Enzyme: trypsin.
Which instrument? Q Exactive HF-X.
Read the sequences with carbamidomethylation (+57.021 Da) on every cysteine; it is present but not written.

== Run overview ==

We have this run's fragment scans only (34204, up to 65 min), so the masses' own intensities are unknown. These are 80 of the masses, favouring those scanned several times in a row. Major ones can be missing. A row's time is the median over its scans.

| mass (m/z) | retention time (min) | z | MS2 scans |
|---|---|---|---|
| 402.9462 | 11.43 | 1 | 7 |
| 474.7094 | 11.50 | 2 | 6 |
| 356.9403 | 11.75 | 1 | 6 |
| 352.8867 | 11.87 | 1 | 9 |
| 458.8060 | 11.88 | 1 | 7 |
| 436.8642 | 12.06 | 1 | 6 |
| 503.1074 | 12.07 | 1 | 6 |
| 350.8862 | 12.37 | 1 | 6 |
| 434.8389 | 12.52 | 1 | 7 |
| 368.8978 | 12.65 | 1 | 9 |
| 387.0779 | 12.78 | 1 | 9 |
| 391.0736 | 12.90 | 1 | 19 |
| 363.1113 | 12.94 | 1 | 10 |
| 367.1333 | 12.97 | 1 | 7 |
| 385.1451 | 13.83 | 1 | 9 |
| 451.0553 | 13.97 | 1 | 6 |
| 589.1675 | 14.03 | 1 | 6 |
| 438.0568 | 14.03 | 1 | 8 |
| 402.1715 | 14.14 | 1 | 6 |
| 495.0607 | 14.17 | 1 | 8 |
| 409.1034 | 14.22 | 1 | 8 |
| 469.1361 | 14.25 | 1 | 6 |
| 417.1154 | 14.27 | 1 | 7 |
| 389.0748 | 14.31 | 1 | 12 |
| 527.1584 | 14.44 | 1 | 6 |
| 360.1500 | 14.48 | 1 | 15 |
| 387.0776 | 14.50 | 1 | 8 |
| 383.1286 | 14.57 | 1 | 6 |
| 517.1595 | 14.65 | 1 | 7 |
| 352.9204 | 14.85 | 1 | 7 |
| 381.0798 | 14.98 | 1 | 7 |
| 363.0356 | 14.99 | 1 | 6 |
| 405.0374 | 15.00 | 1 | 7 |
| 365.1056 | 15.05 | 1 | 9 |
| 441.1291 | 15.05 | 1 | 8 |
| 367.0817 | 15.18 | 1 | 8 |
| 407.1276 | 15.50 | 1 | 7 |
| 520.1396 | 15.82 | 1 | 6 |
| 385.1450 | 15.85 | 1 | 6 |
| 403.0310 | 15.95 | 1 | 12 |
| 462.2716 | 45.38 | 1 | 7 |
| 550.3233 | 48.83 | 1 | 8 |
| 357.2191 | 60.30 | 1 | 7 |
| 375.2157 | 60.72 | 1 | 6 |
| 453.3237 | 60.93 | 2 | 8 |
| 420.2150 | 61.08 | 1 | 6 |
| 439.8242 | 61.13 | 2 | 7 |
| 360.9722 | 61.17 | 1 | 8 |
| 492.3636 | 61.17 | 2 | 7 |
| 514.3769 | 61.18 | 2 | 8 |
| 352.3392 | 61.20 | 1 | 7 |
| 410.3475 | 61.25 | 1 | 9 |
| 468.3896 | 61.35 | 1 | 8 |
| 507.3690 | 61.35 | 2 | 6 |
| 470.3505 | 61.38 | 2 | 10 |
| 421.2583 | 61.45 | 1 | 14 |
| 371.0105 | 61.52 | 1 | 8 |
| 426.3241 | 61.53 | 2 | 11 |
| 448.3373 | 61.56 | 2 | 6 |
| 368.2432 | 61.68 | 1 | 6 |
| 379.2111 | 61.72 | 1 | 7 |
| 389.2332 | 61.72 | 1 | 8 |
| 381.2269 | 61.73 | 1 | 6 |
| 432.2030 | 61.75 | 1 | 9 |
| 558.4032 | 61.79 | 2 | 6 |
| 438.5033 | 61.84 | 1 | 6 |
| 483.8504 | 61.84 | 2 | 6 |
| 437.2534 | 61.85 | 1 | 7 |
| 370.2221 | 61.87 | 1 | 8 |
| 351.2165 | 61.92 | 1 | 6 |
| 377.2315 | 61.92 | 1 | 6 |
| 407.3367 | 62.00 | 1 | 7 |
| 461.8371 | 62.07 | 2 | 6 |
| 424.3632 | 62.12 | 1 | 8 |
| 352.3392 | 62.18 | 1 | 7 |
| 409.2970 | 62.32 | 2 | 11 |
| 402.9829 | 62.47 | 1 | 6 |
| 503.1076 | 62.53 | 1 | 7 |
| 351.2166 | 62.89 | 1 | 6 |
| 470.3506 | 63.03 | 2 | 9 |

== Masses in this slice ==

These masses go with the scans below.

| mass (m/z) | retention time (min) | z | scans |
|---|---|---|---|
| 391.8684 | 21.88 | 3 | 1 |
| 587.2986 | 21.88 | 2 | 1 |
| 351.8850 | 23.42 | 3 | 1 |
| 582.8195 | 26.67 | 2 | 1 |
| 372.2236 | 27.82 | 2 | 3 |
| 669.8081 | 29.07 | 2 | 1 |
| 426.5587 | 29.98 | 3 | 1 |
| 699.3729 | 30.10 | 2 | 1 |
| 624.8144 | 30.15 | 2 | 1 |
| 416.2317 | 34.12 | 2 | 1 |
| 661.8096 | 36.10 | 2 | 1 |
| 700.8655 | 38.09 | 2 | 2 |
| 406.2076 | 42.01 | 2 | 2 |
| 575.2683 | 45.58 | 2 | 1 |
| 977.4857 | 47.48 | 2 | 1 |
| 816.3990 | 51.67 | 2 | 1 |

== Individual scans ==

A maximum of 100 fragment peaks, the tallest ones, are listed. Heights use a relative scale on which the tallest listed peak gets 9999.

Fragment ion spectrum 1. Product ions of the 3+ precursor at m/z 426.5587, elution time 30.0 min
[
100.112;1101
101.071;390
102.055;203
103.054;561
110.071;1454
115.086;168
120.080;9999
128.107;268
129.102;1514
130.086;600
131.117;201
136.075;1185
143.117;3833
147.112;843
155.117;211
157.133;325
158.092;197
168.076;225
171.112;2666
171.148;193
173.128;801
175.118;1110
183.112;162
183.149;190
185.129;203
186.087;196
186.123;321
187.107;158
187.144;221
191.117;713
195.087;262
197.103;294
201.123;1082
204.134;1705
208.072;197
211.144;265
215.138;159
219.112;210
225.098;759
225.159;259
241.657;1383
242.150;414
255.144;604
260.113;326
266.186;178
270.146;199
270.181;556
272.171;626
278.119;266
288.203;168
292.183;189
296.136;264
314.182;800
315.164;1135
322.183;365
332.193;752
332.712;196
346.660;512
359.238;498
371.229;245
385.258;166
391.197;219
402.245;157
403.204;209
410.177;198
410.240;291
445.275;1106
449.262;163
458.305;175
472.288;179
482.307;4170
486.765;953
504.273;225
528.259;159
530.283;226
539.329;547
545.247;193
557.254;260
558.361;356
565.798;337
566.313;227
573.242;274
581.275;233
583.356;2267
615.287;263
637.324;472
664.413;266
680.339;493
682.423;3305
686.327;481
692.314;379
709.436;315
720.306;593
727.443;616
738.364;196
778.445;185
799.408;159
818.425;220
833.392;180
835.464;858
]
Peaks accounted for:
  147.11 y1
  204.13 y2
  332.19 y3
  445.28 y4
  558.36 y5
  778.45 y7
  835.46 y8
  486.77 y9 2+
  530.28 y10 2+
  565.80 y11 2+
  219.11 b2
  720.31 b7
  833.39 b8
  129.10 y1-H2O
  130.09 y1-NH3
  186.12 y2-H2O
  187.11 y2-NH3
  314.18 y3-H2O
  315.16 y3-NH3
  191.12 a2
  692.31 a7
  296.14 int ASH
  391.20 int GGYL
  101.07 Imm-Q
  110.07 Imm-H
  120.08 Imm-F
  136.08 Imm-Y
Call: FASHGGYLLQGK - 99%

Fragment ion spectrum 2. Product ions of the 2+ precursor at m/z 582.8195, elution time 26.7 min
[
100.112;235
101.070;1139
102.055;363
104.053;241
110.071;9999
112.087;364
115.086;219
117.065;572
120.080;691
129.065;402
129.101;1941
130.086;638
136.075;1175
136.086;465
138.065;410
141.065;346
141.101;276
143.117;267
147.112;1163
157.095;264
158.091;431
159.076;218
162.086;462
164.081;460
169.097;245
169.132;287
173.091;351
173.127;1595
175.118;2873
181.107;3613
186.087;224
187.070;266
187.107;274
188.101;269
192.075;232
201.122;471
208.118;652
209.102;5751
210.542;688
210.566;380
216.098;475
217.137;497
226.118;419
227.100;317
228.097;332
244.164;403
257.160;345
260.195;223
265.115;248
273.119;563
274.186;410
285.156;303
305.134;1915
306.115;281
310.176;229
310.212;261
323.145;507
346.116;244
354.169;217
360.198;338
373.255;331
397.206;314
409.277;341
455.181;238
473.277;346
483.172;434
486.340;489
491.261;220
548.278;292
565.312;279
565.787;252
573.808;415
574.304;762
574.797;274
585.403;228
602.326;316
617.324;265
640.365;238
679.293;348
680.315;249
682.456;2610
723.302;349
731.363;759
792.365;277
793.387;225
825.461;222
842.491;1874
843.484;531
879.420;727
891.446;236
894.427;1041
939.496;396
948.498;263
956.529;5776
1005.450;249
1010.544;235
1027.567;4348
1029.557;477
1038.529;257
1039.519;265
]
Peaks accounted for:
  175.12 y1
  274.19 y2
  373.26 y3
  486.34 y4
  585.40 y5
  682.46 y6
  842.49 y7
  956.53 y8
  1027.57 y9
  209.10 b2
  323.15 b3
  483.17 b4
  679.29 b6
  891.45 b8
  158.09 y1-NH3
  257.16 y2-NH3
  825.46 y7-NH3
  939.50 y8-NH3
  1010.54 y9-NH3
  305.13 b3-H2O
  306.12 b3-NH3
  181.11 a2
  455.18 a4
  573.81 precursor-H2O 2+
  574.30 precursor-NH3 2+
  186.09 int AN
  310.21 int PVL
  346.12 int ANC
  409.28 int PVLV
  110.07 Imm-H
  112.09 Imm-R-NH3
Call: HANCPVLVVR - 99%

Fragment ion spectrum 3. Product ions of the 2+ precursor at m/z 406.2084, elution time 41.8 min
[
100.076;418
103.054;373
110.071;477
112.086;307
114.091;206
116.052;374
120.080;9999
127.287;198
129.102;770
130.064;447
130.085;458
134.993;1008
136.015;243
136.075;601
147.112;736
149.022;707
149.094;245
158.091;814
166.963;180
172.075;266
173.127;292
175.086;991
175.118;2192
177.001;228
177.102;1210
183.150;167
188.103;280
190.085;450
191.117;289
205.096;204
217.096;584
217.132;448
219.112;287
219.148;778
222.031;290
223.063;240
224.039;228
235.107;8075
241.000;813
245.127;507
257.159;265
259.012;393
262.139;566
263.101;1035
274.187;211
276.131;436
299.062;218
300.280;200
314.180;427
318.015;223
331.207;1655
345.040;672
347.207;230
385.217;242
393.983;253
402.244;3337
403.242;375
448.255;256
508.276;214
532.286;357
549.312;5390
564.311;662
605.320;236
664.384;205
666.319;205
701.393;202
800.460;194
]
Peaks accounted for:
  175.12 y1
  274.19 y2
  331.21 y3
  402.24 y4
  549.31 y5
  263.10 b2
  158.09 y1-NH3
  257.16 y2-NH3
  314.18 y3-NH3
  385.22 y4-NH3
  532.29 y5-NH3
  235.11 a2
  191.12 int FA-CO
  219.11 int FA
  276.13 int FAG
  112.09 Imm-R-NH3
  120.08 Imm-F
Call: DFFAGVR - 98%

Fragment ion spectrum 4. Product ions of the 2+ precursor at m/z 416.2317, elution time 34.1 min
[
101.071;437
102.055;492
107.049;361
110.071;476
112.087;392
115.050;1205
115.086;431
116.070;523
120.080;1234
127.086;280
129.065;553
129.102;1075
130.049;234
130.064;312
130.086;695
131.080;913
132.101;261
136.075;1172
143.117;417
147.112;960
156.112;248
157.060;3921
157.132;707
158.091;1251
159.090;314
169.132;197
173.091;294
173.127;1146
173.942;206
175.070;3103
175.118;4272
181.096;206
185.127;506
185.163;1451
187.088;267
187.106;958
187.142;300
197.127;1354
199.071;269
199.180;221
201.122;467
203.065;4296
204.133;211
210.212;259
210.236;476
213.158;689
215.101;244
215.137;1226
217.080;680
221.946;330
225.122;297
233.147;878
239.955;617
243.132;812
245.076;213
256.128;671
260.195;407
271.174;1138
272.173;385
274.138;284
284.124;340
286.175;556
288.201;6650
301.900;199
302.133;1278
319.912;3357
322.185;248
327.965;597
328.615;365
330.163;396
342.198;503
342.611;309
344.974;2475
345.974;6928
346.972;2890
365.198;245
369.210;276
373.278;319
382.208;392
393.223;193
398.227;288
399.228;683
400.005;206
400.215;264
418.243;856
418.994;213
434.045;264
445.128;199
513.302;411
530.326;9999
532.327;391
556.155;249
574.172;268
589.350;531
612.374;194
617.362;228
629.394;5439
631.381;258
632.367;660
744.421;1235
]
Peaks accounted for:
  175.12 y1
  288.20 y2
  530.33 y4
  629.39 y5
  744.42 y6
  203.07 b2
  302.13 b3
  158.09 y1-NH3
  271.17 y2-NH3
  399.23 y3-H2O
  400.22 y3-NH3
  513.30 y4-NH3
  284.12 b3-H2O
  175.07 a2
  274.14 a3
  185.16 int VL-CO
  187.11 int DV-CO
  213.16 int VL
  215.10 int DV
  215.14 int LE-CO
  225.12 int LE-H2O
  243.13 int LE
  342.20 int VLE
  102.06 Imm-E
  112.09 Imm-R-NH3
Call: SDVLEIR - 95%

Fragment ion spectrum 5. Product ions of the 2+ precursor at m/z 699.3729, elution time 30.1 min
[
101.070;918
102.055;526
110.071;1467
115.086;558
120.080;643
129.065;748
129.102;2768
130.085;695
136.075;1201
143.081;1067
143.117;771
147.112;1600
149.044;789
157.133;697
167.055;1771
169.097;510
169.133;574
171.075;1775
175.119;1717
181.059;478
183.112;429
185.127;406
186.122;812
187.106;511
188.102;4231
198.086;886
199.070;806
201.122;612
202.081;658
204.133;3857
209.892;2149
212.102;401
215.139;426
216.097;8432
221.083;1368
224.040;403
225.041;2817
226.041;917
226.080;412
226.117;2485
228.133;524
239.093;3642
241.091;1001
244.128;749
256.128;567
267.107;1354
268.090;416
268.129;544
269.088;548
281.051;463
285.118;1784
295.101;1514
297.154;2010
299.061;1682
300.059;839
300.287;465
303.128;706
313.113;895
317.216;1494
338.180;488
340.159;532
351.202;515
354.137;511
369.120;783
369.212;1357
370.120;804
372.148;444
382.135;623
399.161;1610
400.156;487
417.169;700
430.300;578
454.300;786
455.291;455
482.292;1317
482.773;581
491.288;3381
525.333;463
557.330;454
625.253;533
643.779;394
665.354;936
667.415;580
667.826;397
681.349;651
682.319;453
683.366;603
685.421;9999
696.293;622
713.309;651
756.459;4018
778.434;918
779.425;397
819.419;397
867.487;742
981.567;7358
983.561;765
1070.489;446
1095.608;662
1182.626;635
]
Peaks accounted for:
  147.11 y1
  204.13 y2
  317.22 y3
  430.30 y4
  685.42 y7
  756.46 y8
  981.57 y10
  491.29 y10 2+
  1095.61 y11
  216.10 b2
  303.13 b3
  417.17 b4
  129.10 y1-H2O
  130.09 y1-NH3
  186.12 y2-H2O
  187.11 y2-NH3
  667.42 y7-H2O
  867.49 y9-NH3
  482.77 y10-NH3 2+
  198.09 b2-H2O
  199.07 b2-NH3
  285.12 b3-H2O
  399.16 b4-H2O
  625.25 b6-NH3
  696.29 b7-NH3
  188.10 a2
  169.10 int AP
  202.08 int SN
  212.10 int NP
  215.14 int TL
  226.12 int PQ
  256.13 int PGT
  297.15 int PQA
  340.16 int NPQ
  369.21 int PGTL
  482.29 int PGTLI
  101.07 Imm-Q
Call: NTSNPQAPGTLIGK - 99%

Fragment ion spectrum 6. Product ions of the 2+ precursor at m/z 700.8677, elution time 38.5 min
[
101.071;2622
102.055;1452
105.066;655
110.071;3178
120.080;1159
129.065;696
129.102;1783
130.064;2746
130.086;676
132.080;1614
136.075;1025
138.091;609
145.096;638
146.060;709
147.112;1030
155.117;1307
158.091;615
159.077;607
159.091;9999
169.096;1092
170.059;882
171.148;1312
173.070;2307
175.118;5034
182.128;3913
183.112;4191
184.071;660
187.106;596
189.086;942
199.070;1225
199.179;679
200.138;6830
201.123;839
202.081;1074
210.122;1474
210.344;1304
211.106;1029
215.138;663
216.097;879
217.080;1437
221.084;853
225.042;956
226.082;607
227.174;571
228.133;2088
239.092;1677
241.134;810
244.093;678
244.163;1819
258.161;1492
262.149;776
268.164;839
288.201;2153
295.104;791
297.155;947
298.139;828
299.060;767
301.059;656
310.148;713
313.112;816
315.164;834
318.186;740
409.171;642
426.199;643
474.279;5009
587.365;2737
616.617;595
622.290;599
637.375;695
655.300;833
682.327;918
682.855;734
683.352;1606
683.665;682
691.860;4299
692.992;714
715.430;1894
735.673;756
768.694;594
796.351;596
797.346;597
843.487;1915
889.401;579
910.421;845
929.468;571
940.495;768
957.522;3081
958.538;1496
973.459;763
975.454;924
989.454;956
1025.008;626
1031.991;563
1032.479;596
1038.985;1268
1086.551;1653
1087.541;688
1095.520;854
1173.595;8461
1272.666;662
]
Peaks accounted for:
  175.12 y1
  288.20 y2
  474.28 y3
  587.37 y4
  843.49 y6
  957.52 y7
  1173.60 y9
  1272.67 y10
  228.13 b2
  315.16 b3
  158.09 y1-NH3
  940.50 y7-NH3
  210.12 b2-H2O
  211.11 b2-NH3
  297.16 b3-H2O
  298.14 b3-NH3
  426.20 b4-H2O
  796.35 b7-H2O
  797.35 b7-NH3
  910.42 b8-NH3
  1095.52 b9-H2O
  101.07 a1
  200.14 a2
  691.86 precursor-H2O 2+
  169.10 int VS-H2O
  187.11 int VS
  189.09 int SE-CO
  199.07 int SE-H2O
  216.10 int EN-CO
  217.08 int SE
  226.08 int EN-H2O
  244.09 int EN
  102.06 Imm-E
  159.09 Imm-W
Call: QVSENQQIWLR - 99%

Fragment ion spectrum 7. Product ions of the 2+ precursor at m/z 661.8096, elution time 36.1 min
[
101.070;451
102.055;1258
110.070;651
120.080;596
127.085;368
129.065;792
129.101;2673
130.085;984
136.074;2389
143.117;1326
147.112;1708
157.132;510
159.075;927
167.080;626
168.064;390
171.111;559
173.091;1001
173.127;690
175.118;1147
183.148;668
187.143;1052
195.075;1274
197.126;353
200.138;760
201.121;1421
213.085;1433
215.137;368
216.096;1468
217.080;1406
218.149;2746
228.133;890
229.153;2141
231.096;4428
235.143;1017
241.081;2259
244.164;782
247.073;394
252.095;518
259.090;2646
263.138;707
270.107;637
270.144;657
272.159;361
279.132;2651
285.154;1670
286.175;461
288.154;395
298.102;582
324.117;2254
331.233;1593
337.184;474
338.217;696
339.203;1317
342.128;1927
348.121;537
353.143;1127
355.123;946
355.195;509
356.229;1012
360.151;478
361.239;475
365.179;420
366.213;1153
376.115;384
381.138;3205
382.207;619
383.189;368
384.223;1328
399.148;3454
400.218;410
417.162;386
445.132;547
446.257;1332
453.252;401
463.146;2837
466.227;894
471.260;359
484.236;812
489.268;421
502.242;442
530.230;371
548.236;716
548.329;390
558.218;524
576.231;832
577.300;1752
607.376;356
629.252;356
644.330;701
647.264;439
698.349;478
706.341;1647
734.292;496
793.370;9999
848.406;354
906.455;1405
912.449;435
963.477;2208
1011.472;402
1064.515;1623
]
Peaks accounted for:
  147.11 y1
  218.15 y2
  331.23 y3
  446.26 y4
  577.30 y5
  706.34 y6
  793.37 y7
  906.46 y8
  963.48 y9
  1064.52 y10
  259.09 b2
  417.16 b4
  129.10 y1-H2O
  130.09 y1-NH3
  200.14 y2-H2O
  201.12 y2-NH3
  241.08 b2-H2O
  342.13 b3-H2O
  399.15 b4-H2O
  102.06 a1
  231.10 a2
  272.16 int TGI
  348.12 int SEM
  376.12 int EMD
  463.15 int SEMD
Call: EETGISEMDIAK - 99%

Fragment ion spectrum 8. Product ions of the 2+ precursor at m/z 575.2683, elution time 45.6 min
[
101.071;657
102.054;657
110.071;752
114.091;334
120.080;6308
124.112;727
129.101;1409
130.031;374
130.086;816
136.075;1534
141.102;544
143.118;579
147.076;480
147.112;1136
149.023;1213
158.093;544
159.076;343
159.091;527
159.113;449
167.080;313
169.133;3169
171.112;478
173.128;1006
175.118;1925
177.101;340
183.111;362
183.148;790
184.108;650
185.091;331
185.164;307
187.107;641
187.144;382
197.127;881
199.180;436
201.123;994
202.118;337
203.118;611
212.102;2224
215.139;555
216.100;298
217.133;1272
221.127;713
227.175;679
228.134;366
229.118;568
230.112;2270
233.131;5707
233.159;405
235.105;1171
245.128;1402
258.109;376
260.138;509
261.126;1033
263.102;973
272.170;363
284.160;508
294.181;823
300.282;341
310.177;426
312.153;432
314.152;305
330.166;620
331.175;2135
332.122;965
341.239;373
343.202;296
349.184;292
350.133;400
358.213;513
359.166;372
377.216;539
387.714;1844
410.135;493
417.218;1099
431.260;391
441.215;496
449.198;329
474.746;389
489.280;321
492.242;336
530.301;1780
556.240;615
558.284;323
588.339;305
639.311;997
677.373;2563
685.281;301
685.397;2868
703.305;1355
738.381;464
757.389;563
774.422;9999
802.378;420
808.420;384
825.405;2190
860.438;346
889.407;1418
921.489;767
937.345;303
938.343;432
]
Peaks accounted for:
  147.11 y1
  294.18 y2
  441.22 y3
  556.24 y4
  703.31 y5
  802.38 y6
  889.41 y7
  261.13 b2
  129.10 y1-H2O
  130.09 y1-NH3
  377.22 y3-CH4SO
  492.24 y4-CH4SO
  639.31 y5-CH4SO
  738.38 y6-CH4SO
  825.41 y7-CH4SO
  197.13 b2-CH4SO
  284.16 b3-CH4SO
  233.13 a2
  410.14 int FDM(ox)
  449.20 int SVFD
  120.08 Imm-F
Call: M(ox)ISVFDM(ox)FK - 99%

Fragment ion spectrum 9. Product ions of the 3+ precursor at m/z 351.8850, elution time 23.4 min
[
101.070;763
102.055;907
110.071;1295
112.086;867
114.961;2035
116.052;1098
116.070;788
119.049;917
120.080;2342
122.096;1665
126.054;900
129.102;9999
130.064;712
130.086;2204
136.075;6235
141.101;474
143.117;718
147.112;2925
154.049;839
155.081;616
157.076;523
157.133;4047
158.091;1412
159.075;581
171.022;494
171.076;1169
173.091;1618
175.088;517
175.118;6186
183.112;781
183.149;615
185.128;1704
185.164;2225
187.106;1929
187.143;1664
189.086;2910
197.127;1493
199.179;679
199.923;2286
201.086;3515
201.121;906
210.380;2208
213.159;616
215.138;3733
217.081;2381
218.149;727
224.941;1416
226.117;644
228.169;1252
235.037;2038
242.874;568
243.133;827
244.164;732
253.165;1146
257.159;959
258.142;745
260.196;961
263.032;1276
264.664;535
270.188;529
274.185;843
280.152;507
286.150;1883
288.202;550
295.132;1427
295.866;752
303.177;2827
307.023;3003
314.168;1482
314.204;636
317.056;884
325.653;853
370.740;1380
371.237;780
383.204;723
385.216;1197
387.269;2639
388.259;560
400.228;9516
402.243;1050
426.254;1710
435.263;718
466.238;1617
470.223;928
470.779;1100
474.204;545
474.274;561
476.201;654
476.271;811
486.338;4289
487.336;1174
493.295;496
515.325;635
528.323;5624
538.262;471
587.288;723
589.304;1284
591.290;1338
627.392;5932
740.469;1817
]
Peaks accounted for:
  175.12 y1
  303.18 y2
  400.23 y3
  528.32 y4
  264.66 y4 2+
  627.39 y5
  314.20 y5 2+
  740.47 y6
  370.74 y6 2+
  435.26 y7 2+
  470.78 y8 2+
  185.13 b2
  314.17 b3
  158.09 y1-NH3
  286.15 y2-NH3
  383.20 y3-NH3
  426.25 y7-H2O 2+
  157.13 a2
  101.07 Imm-Q
  102.06 Imm-E
  112.09 Imm-R-NH3
Call: LAEIVKPQR - 99%

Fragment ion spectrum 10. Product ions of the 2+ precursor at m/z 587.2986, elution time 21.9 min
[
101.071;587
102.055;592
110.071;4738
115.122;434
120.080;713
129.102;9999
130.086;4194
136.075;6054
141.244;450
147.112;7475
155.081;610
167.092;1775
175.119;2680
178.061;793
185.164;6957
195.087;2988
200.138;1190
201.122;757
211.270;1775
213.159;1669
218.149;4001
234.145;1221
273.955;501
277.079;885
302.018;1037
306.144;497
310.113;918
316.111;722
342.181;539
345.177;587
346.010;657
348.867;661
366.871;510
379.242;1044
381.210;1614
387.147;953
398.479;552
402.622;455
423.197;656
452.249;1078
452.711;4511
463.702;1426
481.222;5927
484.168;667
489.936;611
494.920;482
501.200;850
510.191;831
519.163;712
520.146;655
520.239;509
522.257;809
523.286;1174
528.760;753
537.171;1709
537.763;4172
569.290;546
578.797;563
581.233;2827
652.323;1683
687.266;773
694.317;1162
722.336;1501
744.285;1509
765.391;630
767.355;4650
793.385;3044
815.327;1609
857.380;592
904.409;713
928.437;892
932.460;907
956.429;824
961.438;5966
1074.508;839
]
Peaks accounted for:
  147.11 y1
  218.15 y2
  381.21 y3
  452.25 y4
  523.29 y5
  652.32 y6
  767.36 y7
  904.41 y8
  452.71 y8 2+
  961.44 y9
  481.22 y9 2+
  1074.51 y10
  537.76 y10 2+
  213.16 b2
  522.26 b5
  722.34 b7
  793.39 b8
  956.43 b9
  129.10 y1-H2O
  130.09 y1-NH3
  200.14 y2-H2O
  201.12 y2-NH3
  528.76 y10-H2O 2+
  185.16 a2
  765.39 a8
  167.09 int GH-CO
  195.09 int GH
  306.14 int AAY
  310.11 int GHD
  316.11 int DEA
  387.15 int DEAA
  423.20 int LGHD
  102.06 Imm-E
  110.07 Imm-H
  136.08 Imm-Y
Call: VLGHDEAAYAK - 99%

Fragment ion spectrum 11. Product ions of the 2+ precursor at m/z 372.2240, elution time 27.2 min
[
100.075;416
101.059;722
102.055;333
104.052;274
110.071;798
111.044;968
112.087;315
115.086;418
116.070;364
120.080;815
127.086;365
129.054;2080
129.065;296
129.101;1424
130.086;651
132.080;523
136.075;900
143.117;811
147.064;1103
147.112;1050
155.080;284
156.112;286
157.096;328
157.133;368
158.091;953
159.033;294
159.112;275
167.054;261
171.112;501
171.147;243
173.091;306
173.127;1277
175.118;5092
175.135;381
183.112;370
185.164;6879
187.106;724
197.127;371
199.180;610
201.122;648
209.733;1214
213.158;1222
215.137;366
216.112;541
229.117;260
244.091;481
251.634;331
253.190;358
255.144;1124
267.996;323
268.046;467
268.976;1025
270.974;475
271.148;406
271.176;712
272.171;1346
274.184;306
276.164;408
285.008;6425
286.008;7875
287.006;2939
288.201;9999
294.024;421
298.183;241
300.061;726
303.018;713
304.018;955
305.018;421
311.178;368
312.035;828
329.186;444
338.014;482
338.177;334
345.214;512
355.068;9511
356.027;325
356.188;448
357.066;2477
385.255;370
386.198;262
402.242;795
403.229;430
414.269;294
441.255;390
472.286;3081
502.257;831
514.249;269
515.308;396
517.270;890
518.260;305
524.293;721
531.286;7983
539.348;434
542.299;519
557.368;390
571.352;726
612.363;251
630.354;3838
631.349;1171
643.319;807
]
Peaks accounted for:
  175.12 y1
  288.20 y2
  403.23 y3
  531.29 y5
  630.35 y6
  213.16 b2
  158.09 y1-NH3
  271.18 y2-NH3
  386.20 y3-NH3
  185.16 a2
  244.09 int GAD
  112.09 Imm-R-NH3
Call: IVGADLR - 65%; or something unlisted - 35%

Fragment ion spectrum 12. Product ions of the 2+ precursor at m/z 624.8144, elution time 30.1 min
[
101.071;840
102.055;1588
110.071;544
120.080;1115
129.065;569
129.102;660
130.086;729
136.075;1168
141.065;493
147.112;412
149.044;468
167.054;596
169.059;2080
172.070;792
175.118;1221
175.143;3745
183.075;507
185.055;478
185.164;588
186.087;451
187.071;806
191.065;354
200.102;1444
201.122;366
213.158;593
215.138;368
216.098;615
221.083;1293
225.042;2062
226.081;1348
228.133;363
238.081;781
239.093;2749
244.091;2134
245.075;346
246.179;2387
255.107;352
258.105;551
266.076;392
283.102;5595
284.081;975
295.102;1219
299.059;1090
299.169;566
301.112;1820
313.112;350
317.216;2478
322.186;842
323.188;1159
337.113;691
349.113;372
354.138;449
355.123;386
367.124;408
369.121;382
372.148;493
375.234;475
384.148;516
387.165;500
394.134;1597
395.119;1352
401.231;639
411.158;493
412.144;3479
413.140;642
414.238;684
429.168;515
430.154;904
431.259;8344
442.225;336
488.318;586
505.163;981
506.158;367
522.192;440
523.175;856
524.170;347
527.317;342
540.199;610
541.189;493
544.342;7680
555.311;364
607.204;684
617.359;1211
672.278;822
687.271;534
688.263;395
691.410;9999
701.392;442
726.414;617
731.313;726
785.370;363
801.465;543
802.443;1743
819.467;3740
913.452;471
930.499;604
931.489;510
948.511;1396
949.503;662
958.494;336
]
Peaks accounted for:
  147.11 y1
  431.26 y4
  544.34 y5
  819.47 y7
  948.51 y8
  244.09 b2
  301.11 b3
  430.15 b4
  129.10 y1-H2O
  130.09 y1-NH3
  527.32 y5-NH3
  802.44 y7-NH3
  930.50 y8-H2O
  931.49 y8-NH3
  226.08 b2-H2O
  283.10 b3-H2O
  412.14 b4-H2O
  687.27 b6-H2O
  688.26 b6-NH3
  216.10 a2
  102.06 Imm-E
Call: NEGEKM(ox)IIGNK - 40%; or ENGEKM(ox)IIGNK - 15%; or something unlisted - 45%

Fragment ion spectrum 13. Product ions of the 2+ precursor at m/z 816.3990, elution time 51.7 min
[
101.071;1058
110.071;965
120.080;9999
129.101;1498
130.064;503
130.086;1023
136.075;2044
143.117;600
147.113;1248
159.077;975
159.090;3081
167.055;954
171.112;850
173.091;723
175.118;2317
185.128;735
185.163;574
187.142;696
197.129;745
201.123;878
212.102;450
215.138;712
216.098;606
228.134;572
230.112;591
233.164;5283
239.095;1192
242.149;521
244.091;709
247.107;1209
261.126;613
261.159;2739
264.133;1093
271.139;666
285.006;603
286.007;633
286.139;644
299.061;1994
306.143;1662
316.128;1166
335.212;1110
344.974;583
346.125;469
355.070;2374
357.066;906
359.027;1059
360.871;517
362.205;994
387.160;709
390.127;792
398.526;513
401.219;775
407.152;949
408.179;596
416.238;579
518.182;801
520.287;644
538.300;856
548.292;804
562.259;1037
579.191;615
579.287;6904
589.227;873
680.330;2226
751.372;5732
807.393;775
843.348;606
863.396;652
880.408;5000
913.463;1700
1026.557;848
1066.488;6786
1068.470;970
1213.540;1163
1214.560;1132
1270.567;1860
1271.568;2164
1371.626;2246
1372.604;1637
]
Peaks accounted for: no assignments
Call: unknown

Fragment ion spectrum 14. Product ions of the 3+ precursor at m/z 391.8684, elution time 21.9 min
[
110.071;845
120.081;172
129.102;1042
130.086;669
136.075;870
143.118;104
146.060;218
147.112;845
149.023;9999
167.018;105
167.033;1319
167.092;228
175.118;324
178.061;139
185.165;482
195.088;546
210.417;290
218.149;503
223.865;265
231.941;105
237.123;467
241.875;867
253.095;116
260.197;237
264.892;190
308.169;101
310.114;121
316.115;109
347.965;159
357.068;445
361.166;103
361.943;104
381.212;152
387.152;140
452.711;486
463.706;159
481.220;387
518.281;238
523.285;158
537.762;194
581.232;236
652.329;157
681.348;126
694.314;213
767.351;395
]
The same neutral mass as scan 10, at another charge and at about the same time. Recurring here: scan 10's y2, y3, y5, y6, y7, y8 2+, y9 2+ and y10 2+.
Peaks accounted for:
  147.11 y1
  218.15 y2
  381.21 y3
  523.29 y5
  652.33 y6
  767.35 y7
  452.71 y8 2+
  481.22 y9 2+
  537.76 y10 2+
  129.10 y1-H2O
  130.09 y1-NH3
  185.17 a2
  308.17 int LGH
  310.11 int GHD
  316.12 int DEA
  387.15 int DEAA
  110.07 Imm-H
  136.08 Imm-Y
Call: VLGHDEAAYAK - 99%

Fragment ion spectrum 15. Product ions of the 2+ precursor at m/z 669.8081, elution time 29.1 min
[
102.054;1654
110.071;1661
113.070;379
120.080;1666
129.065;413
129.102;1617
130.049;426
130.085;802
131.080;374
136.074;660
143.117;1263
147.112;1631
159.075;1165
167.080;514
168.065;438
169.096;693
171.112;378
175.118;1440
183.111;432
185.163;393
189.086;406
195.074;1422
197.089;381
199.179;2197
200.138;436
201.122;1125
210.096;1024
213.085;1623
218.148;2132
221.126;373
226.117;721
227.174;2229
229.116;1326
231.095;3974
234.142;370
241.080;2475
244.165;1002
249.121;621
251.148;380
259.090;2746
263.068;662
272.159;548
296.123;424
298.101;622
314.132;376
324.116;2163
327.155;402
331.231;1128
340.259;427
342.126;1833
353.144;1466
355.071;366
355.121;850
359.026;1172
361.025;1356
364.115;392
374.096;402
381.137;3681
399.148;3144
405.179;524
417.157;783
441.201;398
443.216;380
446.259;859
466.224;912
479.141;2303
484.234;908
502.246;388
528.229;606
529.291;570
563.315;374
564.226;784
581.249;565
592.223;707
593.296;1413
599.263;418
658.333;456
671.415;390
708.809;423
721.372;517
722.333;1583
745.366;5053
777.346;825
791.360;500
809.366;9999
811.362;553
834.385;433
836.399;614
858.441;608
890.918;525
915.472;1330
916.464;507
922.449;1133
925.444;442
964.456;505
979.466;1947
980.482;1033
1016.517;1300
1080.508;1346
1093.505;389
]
Against scan 7, the neutral mass is about 16.00 Da heavier. Shared peaks include scan 7's b2, b4, y1, y2, y3 and y4. Moved by the same mass: scan 7's y5 to 593.30, y6 to 722.33, y7 to 809.37, y8 to 922.45, y9 to 979.47.
Peaks accounted for:
  147.11 y1
  218.15 y2
  331.23 y3
  446.26 y4
  593.30 y5
  722.33 y6
  809.37 y7
  922.45 y8
  979.47 y9
  1080.51 y10
  259.09 b2
  417.16 b4
  129.10 y1-H2O
  130.09 y1-NH3
  200.14 y2-H2O
  201.12 y2-NH3
  529.29 y5-CH4SO
  658.33 y6-CH4SO
  745.37 y7-CH4SO
  791.36 y7-H2O
  915.47 y9-CH4SO
  1016.52 y10-CH4SO
  241.08 b2-H2O
  342.13 b3-H2O
  399.15 b4-H2O
  599.26 b6-H2O
  102.05 a1
  231.10 a2
  272.16 int TGI
  364.12 int SEM(ox)
  479.14 int SEM(ox)D
Call: EETGISEM(ox)DIAK - 99%

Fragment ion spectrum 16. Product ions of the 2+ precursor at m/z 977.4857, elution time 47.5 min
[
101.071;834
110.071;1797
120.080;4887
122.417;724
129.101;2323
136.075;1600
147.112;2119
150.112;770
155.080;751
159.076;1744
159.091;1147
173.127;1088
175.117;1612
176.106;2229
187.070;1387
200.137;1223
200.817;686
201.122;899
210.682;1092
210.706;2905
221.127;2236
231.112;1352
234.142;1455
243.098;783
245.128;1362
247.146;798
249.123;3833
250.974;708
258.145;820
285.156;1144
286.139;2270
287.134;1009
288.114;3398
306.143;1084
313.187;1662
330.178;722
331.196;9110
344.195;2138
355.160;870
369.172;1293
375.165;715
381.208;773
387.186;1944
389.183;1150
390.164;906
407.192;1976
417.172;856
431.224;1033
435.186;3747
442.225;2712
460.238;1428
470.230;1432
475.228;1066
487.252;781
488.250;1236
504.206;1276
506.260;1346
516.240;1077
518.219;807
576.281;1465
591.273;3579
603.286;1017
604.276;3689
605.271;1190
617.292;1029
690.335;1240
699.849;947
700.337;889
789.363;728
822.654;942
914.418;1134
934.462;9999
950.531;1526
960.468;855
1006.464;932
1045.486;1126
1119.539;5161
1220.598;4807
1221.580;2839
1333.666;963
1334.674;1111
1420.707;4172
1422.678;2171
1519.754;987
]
Peaks accounted for: no assignments
Call: no reliable match

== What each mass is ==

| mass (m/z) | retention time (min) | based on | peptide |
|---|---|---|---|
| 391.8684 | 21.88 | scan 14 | VLGHDEAAYAK |
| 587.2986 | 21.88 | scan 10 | VLGHDEAAYAK |
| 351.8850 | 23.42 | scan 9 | LAEIVKPQR |
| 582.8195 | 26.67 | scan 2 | HANCPVLVVR |
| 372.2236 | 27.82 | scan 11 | IVGADLR (uncertain) |
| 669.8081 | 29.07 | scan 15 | EETGISEM(ox)DIAK |
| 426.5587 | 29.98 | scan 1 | FASHGGYLLQGK |
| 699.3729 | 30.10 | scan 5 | NTSNPQAPGTLIGK |
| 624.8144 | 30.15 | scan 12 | NEGEKM(ox)IIGNK (only a guess) |
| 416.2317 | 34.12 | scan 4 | SDVLEIR |
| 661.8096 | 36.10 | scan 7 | EETGISEMDIAK |
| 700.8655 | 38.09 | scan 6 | QVSENQQIWLR |
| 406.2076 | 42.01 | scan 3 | DFFAGVR |
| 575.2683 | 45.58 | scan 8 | M(ox)ISVFDM(ox)FK |
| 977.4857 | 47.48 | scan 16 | unknown |
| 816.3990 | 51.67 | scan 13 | unknown |